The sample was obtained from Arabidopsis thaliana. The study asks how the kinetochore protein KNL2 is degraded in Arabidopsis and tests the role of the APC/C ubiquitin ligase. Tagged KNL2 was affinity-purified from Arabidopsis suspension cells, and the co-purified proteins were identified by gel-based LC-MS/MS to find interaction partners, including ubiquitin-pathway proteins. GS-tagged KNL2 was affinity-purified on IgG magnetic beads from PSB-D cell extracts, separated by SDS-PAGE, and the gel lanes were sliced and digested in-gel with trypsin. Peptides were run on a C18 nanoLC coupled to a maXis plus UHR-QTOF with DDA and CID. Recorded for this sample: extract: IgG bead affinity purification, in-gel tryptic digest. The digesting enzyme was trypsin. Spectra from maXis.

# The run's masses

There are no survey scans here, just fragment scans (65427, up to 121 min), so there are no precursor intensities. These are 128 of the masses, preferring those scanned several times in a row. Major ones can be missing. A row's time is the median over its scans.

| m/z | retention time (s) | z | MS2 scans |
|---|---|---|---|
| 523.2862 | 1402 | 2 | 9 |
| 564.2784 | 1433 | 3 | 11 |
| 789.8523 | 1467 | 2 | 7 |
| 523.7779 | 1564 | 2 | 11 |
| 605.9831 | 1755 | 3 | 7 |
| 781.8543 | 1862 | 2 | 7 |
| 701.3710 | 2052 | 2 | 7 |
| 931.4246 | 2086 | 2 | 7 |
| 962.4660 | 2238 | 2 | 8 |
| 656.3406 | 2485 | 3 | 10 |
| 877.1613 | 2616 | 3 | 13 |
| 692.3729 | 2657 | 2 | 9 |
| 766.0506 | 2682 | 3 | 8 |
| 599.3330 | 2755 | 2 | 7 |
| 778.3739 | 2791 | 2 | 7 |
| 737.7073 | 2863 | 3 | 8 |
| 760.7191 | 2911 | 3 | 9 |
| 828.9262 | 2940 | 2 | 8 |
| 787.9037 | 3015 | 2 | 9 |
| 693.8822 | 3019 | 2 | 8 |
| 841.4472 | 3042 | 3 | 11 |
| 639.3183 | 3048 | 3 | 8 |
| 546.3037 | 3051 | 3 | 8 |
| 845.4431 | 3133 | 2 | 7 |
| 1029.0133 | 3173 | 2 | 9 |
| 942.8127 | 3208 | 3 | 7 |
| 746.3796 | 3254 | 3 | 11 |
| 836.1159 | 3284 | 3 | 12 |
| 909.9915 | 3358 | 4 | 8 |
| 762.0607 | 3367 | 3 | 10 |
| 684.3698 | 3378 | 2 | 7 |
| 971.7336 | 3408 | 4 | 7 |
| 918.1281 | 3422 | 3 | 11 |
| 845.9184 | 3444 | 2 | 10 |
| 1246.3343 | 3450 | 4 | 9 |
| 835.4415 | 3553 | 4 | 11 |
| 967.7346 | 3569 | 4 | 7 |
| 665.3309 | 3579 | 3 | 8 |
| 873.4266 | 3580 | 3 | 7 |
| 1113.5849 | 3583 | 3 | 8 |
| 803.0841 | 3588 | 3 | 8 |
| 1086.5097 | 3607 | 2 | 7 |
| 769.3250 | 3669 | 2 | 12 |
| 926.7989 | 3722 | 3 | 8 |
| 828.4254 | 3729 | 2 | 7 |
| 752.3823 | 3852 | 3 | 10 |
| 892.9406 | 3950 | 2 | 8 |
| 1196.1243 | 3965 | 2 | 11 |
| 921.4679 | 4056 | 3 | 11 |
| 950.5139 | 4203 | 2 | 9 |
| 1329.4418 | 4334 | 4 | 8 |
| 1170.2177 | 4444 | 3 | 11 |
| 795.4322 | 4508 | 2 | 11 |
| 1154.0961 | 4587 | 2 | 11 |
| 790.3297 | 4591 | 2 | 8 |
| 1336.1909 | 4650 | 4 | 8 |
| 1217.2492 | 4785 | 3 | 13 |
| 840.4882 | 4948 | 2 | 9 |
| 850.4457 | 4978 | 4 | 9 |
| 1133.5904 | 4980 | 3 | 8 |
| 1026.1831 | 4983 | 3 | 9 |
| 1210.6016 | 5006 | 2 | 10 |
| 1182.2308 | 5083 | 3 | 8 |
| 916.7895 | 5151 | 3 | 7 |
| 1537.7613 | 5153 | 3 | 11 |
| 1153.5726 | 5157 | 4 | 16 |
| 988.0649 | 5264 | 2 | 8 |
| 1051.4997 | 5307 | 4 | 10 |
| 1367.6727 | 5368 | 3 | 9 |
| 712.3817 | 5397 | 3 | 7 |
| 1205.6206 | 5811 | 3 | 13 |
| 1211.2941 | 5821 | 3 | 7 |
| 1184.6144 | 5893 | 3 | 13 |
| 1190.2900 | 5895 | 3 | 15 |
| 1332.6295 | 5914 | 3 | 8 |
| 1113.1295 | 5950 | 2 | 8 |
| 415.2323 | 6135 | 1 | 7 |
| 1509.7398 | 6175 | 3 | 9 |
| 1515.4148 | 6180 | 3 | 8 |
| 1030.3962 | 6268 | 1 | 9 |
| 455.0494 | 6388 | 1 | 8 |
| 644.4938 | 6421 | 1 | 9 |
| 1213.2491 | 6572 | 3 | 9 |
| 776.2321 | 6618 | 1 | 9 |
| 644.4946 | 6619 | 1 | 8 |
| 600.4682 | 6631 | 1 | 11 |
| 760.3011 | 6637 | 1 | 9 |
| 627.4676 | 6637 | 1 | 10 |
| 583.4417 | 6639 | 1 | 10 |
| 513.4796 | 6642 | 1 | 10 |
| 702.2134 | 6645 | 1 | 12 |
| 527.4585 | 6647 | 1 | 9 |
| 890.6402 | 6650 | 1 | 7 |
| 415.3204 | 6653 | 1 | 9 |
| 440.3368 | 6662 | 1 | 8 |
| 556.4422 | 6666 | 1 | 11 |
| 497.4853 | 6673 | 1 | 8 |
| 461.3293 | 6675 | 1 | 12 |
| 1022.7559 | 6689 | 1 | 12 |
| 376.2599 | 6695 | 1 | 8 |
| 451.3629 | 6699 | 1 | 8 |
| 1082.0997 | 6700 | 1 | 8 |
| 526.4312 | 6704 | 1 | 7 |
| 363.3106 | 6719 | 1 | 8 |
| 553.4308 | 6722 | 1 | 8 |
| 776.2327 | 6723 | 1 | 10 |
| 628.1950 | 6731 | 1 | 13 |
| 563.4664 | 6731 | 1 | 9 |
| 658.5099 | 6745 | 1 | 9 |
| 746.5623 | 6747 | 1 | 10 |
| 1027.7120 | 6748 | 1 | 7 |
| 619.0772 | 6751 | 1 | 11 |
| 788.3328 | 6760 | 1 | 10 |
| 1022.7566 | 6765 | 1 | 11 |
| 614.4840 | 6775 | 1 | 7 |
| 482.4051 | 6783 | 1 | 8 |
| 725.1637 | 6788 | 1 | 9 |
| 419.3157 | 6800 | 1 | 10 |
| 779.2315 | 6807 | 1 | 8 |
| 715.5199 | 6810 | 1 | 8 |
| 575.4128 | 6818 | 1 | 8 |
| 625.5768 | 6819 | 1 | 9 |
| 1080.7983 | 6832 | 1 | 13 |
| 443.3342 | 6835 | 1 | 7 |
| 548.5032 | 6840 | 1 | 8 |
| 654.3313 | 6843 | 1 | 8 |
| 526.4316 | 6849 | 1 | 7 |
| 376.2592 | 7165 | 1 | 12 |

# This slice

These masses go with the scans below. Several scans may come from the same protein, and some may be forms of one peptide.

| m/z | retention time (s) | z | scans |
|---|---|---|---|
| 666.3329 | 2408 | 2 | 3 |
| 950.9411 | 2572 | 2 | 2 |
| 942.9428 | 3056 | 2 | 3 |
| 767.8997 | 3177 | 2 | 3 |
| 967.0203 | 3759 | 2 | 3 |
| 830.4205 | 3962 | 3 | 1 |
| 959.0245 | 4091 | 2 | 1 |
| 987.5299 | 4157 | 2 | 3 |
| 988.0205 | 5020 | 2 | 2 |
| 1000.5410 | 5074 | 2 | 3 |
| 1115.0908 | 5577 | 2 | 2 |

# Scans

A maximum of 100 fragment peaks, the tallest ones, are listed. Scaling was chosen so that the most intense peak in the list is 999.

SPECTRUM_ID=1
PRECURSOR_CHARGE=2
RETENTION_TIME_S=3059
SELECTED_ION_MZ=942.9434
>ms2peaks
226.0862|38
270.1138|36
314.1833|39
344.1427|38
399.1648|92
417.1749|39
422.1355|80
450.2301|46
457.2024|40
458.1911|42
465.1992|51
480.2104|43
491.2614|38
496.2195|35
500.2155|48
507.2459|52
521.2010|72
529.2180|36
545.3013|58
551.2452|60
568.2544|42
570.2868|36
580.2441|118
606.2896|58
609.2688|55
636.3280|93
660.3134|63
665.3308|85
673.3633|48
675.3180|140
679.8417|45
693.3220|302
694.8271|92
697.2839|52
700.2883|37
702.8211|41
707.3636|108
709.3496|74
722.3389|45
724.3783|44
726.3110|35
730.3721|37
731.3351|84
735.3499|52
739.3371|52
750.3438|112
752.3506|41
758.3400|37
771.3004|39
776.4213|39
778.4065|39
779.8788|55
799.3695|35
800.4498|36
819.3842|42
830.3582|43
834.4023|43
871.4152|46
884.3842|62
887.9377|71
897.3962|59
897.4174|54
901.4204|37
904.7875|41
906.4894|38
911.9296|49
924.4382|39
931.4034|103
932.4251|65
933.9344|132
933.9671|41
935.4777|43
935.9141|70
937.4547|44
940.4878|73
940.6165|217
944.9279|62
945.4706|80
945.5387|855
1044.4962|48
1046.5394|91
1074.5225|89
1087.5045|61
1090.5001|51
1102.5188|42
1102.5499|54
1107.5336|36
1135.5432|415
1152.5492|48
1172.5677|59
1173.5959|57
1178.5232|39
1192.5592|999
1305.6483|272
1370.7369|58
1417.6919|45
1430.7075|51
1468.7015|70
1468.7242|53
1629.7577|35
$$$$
Candidate sequences:
#1 WTEYLGPEMAASVSSTR	near certain
Annotated peaks:
ion	m/z
b3-18	399.1648
b3	417.1749
y4	450.2301
int PEMAA	500.2155
int TEYL	507.2459
b4	580.2441
y6	636.3280
a5	665.3308
b5-18	675.3180
b5	693.3220
y7	707.3636
b6	750.3438
y8	778.4065
y15^2+	799.3695
parent-18^2+	933.9344
y11	1135.5432
b10	1178.5232
y12	1192.5592
y13	1305.6483
y14	1468.7015

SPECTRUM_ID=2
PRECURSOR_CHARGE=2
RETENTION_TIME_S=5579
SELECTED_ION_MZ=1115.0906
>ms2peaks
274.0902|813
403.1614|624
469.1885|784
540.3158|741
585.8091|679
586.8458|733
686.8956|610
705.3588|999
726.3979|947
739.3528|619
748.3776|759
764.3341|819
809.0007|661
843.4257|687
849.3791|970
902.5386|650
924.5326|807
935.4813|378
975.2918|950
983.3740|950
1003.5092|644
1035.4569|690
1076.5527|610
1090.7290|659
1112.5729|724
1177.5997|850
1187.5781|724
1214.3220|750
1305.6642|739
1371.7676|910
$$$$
Candidate sequences:
#1 ALNIQWVVQMIEVADGLMAK	very likely
Annotated peaks:
ion	m/z
b5	540.3158
y7	705.3588
b6	726.3979
b8	924.5326
y11	1177.5997
y12	1305.6642

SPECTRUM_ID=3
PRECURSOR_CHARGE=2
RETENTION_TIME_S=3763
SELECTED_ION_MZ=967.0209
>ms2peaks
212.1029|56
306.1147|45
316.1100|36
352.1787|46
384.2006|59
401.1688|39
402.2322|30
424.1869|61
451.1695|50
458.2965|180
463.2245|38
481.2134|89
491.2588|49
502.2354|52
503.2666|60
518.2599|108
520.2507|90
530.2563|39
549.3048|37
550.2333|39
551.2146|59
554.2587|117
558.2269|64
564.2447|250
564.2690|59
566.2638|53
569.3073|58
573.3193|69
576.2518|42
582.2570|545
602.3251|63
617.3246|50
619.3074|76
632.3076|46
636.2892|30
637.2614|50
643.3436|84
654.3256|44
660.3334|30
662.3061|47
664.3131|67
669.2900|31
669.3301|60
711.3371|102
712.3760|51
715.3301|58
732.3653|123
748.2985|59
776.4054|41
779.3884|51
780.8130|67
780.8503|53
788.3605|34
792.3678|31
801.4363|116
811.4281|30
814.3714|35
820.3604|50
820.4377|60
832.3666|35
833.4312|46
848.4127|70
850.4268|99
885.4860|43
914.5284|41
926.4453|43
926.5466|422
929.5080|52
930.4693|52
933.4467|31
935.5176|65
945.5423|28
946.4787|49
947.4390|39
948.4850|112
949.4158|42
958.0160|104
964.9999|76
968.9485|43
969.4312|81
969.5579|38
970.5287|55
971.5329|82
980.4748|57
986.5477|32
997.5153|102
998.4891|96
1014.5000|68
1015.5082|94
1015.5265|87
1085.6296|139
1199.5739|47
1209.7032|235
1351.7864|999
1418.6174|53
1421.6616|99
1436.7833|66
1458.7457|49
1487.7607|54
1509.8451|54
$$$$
Candidate sequences:
#1 YLM(ox)GTPGIVALDLDPTLK	near certain
Annotated peaks:
ion	m/z
b3	424.1869
y4	458.2965
b4	481.2134
b5-64	518.2599
b5-18	564.2447
y5	573.3193
b5	582.2570
y7	801.4363
y16-17^2+	820.4377
y17^2+	885.4860
y8	914.5284
b9-18	930.4693
b9	948.4850
parent-18^2+	958.0160
y13	1351.7864
y15	1509.8451

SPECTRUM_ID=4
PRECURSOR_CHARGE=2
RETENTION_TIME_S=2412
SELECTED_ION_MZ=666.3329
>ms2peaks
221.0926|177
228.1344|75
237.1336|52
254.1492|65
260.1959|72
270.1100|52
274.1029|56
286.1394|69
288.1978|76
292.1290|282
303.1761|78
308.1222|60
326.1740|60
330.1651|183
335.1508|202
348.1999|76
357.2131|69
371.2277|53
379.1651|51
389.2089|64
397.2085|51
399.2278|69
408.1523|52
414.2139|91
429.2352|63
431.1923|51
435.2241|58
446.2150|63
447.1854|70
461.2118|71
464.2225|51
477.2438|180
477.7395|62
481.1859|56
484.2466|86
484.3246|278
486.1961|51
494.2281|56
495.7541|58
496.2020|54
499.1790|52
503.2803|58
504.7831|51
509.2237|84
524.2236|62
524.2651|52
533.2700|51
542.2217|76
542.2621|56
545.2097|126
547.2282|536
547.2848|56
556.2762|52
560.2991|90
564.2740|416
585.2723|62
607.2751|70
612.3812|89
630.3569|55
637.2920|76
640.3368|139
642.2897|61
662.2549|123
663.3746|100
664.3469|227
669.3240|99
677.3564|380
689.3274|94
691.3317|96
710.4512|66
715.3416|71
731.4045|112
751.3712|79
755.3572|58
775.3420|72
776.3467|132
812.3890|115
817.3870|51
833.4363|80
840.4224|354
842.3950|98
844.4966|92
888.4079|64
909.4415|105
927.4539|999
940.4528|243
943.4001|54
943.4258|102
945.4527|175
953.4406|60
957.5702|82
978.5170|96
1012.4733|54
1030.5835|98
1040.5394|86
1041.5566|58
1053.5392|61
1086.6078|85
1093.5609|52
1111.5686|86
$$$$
Candidate sequences:
#1 GYALSYLSSSAGR	near certain
Annotated peaks:
ion	m/z
b2	221.0926
b3	292.1290
y3	303.1761
int YALS	435.2241
y5	477.2438
y11-18^2+	547.2848
y6	564.2740
b6-18	637.2920
y7	677.3564
y8	840.4224
y9-18	909.4415
y9	927.4539
y10	1040.5394
y11-18	1093.5609
y11	1111.5686

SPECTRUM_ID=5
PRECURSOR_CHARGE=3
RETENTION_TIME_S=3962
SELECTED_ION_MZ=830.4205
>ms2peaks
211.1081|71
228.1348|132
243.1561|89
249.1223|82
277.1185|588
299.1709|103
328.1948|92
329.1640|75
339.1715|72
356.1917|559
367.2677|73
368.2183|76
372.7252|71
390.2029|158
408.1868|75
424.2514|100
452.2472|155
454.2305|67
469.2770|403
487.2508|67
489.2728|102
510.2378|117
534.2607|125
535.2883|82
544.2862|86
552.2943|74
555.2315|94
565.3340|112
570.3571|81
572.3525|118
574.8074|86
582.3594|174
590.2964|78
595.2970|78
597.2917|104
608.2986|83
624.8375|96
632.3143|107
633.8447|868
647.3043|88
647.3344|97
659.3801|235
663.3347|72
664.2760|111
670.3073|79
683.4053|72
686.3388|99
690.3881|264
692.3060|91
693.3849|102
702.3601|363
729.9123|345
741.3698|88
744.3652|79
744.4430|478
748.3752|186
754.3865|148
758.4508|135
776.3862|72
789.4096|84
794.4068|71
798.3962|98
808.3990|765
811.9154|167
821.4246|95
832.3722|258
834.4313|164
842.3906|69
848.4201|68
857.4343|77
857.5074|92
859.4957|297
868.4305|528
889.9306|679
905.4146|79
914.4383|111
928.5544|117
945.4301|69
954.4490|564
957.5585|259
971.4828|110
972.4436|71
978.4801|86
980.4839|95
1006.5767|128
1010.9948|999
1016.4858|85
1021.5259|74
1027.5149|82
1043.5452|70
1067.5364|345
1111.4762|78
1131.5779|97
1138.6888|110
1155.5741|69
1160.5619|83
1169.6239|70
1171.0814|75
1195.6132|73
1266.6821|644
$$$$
Candidate sequences:
#1 LNQILEYPDPVGHVFSEAFWK	very likely
Annotated peaks:
ion	m/z
b2-17	211.1081
b2	228.1348
a3	328.1948
b3	356.1917
b4-17	452.2472
b4	469.2770
b5-17	565.3340
b5	582.3594
y10-18^2+	595.2970
b6-18	693.3849
y12^2+	702.3601
y14^2+	808.3990
b7-17	857.4343
y15^2+	889.9306
y7	914.4383
y16^2+	954.4490
y17^2+	1010.9948
y18^2+	1067.5364
y19^2+	1131.5779

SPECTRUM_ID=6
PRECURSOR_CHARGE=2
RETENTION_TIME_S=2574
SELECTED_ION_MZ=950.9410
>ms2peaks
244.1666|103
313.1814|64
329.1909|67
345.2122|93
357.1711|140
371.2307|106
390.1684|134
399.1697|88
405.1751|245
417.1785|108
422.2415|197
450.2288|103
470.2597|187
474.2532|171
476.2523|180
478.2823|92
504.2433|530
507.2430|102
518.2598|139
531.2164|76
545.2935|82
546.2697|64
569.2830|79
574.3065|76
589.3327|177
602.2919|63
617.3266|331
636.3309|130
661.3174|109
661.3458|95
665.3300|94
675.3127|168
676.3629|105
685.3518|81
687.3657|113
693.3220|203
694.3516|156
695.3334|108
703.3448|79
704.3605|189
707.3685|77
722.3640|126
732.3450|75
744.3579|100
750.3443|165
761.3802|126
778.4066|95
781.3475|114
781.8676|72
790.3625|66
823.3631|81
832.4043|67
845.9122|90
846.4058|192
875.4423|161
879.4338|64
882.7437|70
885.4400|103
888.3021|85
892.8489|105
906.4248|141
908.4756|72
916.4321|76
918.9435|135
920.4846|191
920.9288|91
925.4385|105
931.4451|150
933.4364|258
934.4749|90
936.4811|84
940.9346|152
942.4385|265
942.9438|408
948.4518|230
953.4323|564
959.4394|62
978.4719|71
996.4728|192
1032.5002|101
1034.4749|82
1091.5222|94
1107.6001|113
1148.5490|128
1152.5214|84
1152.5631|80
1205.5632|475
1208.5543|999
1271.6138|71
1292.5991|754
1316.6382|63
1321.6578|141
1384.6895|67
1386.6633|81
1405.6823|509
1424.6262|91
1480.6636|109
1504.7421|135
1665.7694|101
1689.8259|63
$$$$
Relative to scan 1, the neutral mass is about 16.00 Da heavier. Recurring here: that scan's b3, b5, b6, y4, y6, y7 and y8. Shifted by that mass: scan 1's y12 to 1208.5543, y13 to 1321.6578.
Candidate sequences:
#1 WTEYLGPEM(ox)AASVSSTR	near certain
Annotated peaks:
ion	m/z
b3-18	399.1697
b3	417.1785
y4	450.2288
y6	636.3309
y13^2+	661.3174
a5	665.3300
b5-18	675.3127
b5	693.3220
y7	707.3685
b6-18	732.3450
b6	750.3443
y8-17	761.3802
y8	778.4066
parent-64^2+	918.9435
y9	925.4385
parent-17^2+	942.4385
parent-17^2+ isotope	942.9438
y12	1208.5543
y13	1321.6578

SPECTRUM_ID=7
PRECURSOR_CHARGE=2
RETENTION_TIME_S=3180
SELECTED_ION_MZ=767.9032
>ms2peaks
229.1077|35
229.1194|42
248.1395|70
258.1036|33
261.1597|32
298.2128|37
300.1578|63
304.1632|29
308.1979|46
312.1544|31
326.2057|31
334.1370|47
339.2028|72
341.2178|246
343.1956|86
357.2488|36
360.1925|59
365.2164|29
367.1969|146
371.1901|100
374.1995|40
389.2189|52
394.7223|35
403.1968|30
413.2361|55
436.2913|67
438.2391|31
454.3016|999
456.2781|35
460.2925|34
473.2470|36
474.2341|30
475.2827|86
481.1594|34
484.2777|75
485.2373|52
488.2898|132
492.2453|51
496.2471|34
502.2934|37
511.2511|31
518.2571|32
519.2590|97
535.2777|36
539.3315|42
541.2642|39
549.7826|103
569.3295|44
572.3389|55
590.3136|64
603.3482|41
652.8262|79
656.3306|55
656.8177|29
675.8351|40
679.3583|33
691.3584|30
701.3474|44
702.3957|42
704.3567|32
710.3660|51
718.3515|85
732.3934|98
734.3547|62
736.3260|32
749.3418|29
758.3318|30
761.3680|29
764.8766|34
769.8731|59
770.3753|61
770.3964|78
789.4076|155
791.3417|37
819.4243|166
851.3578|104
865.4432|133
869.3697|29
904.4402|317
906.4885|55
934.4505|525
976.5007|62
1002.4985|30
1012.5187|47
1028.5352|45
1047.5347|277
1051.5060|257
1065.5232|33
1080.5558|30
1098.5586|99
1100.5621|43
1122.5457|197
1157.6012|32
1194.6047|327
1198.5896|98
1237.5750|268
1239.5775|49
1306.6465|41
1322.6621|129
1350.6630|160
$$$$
Candidate sequences:
#1 LVQFIDSYDPPLK	very likely
Annotated peaks:
ion	m/z
int PPL	308.1979
b3	341.2178
y3	357.2488
int QFI	389.2189
y4-18	436.2913
y4	454.3016
a4	460.2925
int DSYD	481.1594
b4	488.2898
y5	569.3295
y11-18^2+	652.8262
y6	732.3934
y7	819.4243
y8	934.4505
y9	1047.5347
y10	1194.6047
y11	1322.6621

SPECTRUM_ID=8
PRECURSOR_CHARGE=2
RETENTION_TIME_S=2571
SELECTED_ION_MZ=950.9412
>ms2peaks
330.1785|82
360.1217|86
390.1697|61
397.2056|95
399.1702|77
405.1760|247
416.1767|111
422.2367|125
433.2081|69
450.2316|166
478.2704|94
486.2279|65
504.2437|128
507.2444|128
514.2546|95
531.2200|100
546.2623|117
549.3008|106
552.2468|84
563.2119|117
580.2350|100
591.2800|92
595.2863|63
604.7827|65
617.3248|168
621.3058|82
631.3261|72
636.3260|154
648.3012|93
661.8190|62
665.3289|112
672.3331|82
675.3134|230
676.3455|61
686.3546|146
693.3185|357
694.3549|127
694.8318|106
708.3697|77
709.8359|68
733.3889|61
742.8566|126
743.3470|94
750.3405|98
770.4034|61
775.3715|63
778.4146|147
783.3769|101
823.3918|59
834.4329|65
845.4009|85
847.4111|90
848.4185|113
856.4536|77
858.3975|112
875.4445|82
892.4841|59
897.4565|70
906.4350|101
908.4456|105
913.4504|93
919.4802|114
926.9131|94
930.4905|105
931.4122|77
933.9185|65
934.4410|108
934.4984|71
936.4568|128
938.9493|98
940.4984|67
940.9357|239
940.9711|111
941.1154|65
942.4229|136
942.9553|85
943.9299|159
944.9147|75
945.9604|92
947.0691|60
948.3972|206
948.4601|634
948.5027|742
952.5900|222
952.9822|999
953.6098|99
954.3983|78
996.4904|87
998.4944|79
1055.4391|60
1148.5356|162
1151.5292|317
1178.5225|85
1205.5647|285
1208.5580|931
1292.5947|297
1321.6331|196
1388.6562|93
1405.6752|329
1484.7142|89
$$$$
Same precursor as scan 6 and at about the same time. Shared peaks include that scan's b5, b6, y4, y6, y8, y12 and y13.
Candidate sequences:
#1 WTEYLGPEM(ox)AASVSSTR	near certain
Annotated peaks:
ion	m/z
int LGPE	397.2056
b3-18	399.1702
y4-17	433.2081
y4	450.2316
int TEYL	507.2444
y5	549.3008
a4	552.2468
b4	580.2350
y12^2+	604.7827
y6	636.3260
a5	665.3289
b5-18	675.3134
b5	693.3185
y14^2+	742.8566
b6	750.3405
y8	778.4146
b7	847.4111
parent-17^2+	942.4229
y11	1151.5292
y12	1208.5580
y13	1321.6331
y14	1484.7142

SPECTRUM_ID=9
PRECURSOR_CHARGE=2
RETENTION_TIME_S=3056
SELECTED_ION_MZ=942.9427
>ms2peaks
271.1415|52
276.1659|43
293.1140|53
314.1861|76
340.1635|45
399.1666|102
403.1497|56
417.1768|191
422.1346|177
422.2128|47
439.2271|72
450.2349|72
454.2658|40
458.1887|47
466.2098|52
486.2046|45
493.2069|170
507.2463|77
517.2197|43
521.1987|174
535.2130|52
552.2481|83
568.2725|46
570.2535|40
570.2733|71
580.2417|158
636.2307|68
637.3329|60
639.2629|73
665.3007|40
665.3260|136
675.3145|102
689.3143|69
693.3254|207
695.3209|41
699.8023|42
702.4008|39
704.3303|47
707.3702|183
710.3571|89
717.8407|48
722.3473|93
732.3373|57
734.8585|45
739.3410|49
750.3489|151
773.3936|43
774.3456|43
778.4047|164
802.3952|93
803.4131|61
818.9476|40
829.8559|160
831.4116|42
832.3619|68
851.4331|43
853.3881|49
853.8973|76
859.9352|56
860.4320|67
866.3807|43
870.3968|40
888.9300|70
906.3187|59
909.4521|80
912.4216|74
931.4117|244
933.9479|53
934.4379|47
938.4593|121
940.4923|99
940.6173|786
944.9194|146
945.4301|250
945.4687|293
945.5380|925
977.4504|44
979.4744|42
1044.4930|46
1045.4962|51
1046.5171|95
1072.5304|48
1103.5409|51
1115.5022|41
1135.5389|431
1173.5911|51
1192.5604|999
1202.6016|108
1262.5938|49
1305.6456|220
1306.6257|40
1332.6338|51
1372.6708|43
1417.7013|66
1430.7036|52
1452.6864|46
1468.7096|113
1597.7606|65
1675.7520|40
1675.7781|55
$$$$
Same precursor as scan 1 and at about the same time. The peaks in common include that scan's b6, y4, y7, y8, y11, y12, y13 and y14.
Candidate sequences:
#1 WTEYLGPEMAASVSSTR	near certain
Annotated peaks:
ion	m/z
y2	276.1659
b3-18	399.1666
b3	417.1768
y4	450.2349
int TEYL	507.2463
a4	552.2481
y11^2+	568.2725
b4	580.2417
a5	665.3260
b5-18	675.3145
b5	693.3254
y7	707.3702
a6	722.3473
b6-18	732.3373
y14^2+	734.8585
b6	750.3489
y8	778.4047
y9	909.4521
parent-18^2+	933.9479
parent-17^2+	934.4379
y11	1135.5389
y12	1192.5604
y13	1305.6456
y14	1468.7096
y15	1597.7606

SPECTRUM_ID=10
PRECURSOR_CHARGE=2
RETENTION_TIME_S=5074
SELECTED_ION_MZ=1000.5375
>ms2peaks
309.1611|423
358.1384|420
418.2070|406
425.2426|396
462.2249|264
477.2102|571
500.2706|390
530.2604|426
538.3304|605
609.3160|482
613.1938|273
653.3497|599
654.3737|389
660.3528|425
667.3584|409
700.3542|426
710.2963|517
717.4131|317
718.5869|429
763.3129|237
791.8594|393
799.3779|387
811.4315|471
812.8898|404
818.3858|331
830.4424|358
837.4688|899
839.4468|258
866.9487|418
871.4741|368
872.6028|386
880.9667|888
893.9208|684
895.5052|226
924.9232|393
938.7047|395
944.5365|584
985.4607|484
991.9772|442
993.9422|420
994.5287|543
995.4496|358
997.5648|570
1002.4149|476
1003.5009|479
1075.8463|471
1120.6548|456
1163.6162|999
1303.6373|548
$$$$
Candidate sequences:
#1 (+26)-IGEVLEAVGPSIFLSADTR	long shot
Annotated peaks:
ion	m/z
b4	425.2426
y4	462.2249
b5	538.3304
b6	667.3584
b8	837.4688
y11	1163.6162

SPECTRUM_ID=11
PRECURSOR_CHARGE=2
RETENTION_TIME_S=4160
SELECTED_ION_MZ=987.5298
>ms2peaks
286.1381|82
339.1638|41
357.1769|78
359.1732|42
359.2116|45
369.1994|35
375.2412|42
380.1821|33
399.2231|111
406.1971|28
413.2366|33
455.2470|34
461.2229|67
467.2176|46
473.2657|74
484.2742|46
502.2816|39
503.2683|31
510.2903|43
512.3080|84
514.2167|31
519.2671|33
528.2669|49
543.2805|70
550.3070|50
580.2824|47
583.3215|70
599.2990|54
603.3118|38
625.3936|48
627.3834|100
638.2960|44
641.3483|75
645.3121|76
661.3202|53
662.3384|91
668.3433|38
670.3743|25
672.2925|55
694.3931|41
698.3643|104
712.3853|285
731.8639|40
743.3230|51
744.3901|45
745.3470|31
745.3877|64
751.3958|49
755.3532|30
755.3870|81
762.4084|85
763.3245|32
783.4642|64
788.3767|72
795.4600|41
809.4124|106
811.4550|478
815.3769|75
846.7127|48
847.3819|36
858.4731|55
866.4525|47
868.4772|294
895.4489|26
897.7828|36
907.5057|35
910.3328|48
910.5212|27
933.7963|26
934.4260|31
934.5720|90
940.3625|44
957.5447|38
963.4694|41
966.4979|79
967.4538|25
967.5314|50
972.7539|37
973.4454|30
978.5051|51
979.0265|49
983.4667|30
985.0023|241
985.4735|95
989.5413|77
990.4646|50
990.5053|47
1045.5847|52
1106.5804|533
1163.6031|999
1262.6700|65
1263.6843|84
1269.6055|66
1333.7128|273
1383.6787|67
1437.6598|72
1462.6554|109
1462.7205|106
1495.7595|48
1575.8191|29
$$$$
Candidate sequences:
#1 IGEVLEAVGPSIFLSADTR	very likely
Annotated peaks:
ion	m/z
int GEV	286.1381
int EAVG	357.1769
b4	399.2231
int VLEA	413.2366
b5	512.3080
b6	641.3483
y6-17	645.3121
y6	662.3384
b7	712.3853
a8	783.4642
y7	809.4124
b8	811.4550
b9	868.4772
y10	1106.5804
y11	1163.6031
y12	1262.6700
y12 isotope	1263.6843
y13	1333.7128
y15	1575.8191

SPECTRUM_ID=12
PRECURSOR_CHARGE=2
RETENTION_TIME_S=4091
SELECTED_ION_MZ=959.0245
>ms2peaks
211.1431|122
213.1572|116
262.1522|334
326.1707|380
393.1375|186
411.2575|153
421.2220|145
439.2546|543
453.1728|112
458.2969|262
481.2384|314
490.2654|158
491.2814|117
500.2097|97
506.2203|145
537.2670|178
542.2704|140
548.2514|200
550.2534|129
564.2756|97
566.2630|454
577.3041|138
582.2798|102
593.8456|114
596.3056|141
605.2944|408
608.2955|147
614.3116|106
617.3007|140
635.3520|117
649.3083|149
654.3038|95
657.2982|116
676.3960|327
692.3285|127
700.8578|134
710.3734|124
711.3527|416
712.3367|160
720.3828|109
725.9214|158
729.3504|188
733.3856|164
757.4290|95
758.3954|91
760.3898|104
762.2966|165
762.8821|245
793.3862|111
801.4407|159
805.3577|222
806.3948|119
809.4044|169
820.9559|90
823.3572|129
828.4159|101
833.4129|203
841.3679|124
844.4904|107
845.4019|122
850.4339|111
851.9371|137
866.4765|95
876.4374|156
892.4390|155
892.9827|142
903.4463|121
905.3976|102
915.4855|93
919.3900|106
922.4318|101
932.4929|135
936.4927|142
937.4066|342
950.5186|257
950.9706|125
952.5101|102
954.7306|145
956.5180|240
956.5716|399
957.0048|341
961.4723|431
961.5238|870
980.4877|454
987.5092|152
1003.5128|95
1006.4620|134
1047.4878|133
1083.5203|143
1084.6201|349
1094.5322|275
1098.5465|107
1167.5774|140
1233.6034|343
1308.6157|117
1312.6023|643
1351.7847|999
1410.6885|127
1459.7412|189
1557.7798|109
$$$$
Relative to scan 3, the neutral mass is about 15.99 Da lighter. Shared peaks include that scan's y4, y7 and y13. Shifted by that mass: scan 3's b5 to 566.2630, b9 to 932.4929.
Candidate sequences:
#1 YLMGTPGIVALDLDPTLK	very likely
Annotated peaks:
ion	m/z
y4	458.2969
b5-18	548.2514
b5	566.2630
y13^2+	676.3960
y7	801.4407
y16^2+	820.9559
b8	833.4129
b9	932.4929
parent-17^2+	950.5186
b10	1003.5128
y10	1084.6201
y13	1351.7847
b14	1459.7412

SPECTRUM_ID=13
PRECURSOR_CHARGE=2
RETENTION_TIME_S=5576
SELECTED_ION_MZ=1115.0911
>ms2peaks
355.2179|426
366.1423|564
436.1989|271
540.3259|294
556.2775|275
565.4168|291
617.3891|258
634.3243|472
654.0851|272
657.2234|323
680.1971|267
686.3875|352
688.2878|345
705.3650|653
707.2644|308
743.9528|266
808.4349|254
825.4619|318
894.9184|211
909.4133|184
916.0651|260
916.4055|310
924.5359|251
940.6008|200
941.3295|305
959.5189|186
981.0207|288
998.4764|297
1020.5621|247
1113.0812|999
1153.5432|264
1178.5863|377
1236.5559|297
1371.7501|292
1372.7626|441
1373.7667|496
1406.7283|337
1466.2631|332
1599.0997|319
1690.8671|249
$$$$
Candidate sequences:
#1 ALNIQWVVQMIEVADGLMAK	toss-up
Annotated peaks:
ion	m/z
y6	634.3243
y7	705.3650
b7-17	808.4349
b7	825.4619
b8	924.5359

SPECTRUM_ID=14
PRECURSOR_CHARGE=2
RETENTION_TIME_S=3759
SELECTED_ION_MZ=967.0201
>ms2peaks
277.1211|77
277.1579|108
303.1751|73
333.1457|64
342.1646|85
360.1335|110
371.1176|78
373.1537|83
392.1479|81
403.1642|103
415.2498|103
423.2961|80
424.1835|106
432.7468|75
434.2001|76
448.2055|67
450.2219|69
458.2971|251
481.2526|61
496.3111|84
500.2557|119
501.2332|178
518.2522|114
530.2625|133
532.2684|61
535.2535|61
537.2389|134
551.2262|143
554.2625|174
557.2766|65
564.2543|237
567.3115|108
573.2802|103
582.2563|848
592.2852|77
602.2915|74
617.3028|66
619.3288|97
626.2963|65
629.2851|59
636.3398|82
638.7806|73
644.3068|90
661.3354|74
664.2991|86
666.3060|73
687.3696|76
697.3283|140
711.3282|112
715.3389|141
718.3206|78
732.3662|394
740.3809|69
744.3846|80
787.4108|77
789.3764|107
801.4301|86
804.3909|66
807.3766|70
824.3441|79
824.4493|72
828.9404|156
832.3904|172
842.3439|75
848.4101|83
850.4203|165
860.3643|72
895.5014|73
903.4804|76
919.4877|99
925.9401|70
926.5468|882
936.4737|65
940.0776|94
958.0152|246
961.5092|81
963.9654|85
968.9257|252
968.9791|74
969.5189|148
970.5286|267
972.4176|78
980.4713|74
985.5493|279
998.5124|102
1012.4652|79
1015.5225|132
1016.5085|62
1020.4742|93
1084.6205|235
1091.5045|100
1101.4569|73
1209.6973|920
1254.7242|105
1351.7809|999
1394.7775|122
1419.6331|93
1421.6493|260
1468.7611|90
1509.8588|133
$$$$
Same precursor as scan 3 and at about the same time. The peaks in common include scan 3's b3, b5, y4, y7, y13 and y15.
Candidate sequences:
#1 YLM(ox)GTPGIVALDLDPTLK	very likely
Annotated peaks:
ion	m/z
b2	277.1579
int M(ox)GTP	403.1642
b3	424.1835
y4	458.2971
a5	554.2625
b5-18	564.2543
b5	582.2563
b7-18	718.3206
y7	801.4301
y16^2+	828.9404
parent-18^2+	958.0152
y9	985.5493
y10	1084.6205
y12	1254.7242
y13	1351.7809
y15	1509.8588

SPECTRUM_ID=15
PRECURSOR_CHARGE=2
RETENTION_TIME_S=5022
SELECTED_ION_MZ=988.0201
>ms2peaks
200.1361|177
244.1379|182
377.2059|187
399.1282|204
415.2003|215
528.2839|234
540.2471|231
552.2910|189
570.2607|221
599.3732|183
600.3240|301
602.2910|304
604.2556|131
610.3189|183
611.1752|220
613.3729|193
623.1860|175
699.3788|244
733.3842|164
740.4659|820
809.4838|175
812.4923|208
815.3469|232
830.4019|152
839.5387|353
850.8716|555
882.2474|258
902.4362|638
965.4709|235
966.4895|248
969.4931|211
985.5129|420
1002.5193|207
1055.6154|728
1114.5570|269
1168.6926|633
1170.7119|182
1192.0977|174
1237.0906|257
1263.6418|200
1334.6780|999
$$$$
Candidate sequences:
#1 EWVLLGYLVC(cam)PDELLR	very likely
Annotated peaks:
ion	m/z
b3	415.2003
b4	528.2839
y7	902.4362
y11	1334.6780

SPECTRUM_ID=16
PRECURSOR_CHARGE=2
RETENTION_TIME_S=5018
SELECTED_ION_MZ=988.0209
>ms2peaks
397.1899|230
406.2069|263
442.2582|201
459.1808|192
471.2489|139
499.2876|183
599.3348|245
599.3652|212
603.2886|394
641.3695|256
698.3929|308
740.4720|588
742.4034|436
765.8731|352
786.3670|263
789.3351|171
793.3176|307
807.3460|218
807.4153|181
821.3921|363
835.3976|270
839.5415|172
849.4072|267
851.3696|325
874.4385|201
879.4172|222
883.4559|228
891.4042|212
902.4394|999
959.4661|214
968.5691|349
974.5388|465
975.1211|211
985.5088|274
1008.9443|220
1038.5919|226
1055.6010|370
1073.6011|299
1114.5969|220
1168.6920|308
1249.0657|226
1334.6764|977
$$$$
Candidate sequences:
#1 EWVLLGYLVC(cam)PDELLR	very likely
Annotated peaks:
ion	m/z
b3-18	397.1899
int DELL	471.2489
b5	641.3695
b6	698.3929
y6	742.4034
y7	902.4394
b8	974.5388
b9-18	1055.6010
b9	1073.6011
y9	1114.5969
y11	1334.6764

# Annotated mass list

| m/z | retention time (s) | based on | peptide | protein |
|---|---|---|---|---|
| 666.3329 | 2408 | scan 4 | GYALSYLSSSAGR | NAP1 |
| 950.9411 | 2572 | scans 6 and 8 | WTEYLGPEM(ox)AASVSSTR | NAP1 |
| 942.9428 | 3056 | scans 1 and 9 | WTEYLGPEMAASVSSTR | NAP1 |
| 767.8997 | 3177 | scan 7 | LVQFIDSYDPPLK | NAP1 |
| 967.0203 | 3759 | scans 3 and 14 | YLM(ox)GTPGIVALDLDPTLK | NAP1 |
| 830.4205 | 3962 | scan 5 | LNQILEYPDPVGHVFSEAFWK | NAP1 |
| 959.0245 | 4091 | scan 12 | YLMGTPGIVALDLDPTLK | NAP1 |
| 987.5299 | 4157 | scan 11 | IGEVLEAVGPSIFLSADTR | NAP1 |
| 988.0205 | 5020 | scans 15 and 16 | EWVLLGYLVC(cam)PDELLR | NAP1 |
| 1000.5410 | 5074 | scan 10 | (+26)-IGEVLEAVGPSIFLSADTR (only a guess) | NAP1, if the peptide is right |
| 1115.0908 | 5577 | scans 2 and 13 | ALNIQWVVQMIEVADGLMAK | NAP1 |

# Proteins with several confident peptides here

- Scans 1, 2, 3, 4, 5, 6, 7, 8, 9, 11, 12, 14, 15 and 16: 8 peptides of Protein NAP1 (NAP1, Q5S2C4). These scans cover residues 31-47, 62-81, 85-105, 242-254, 267-285, 324-339, 550-562 and 565-582 of its 1425 residues. Scans 10 and 13 may belong here too.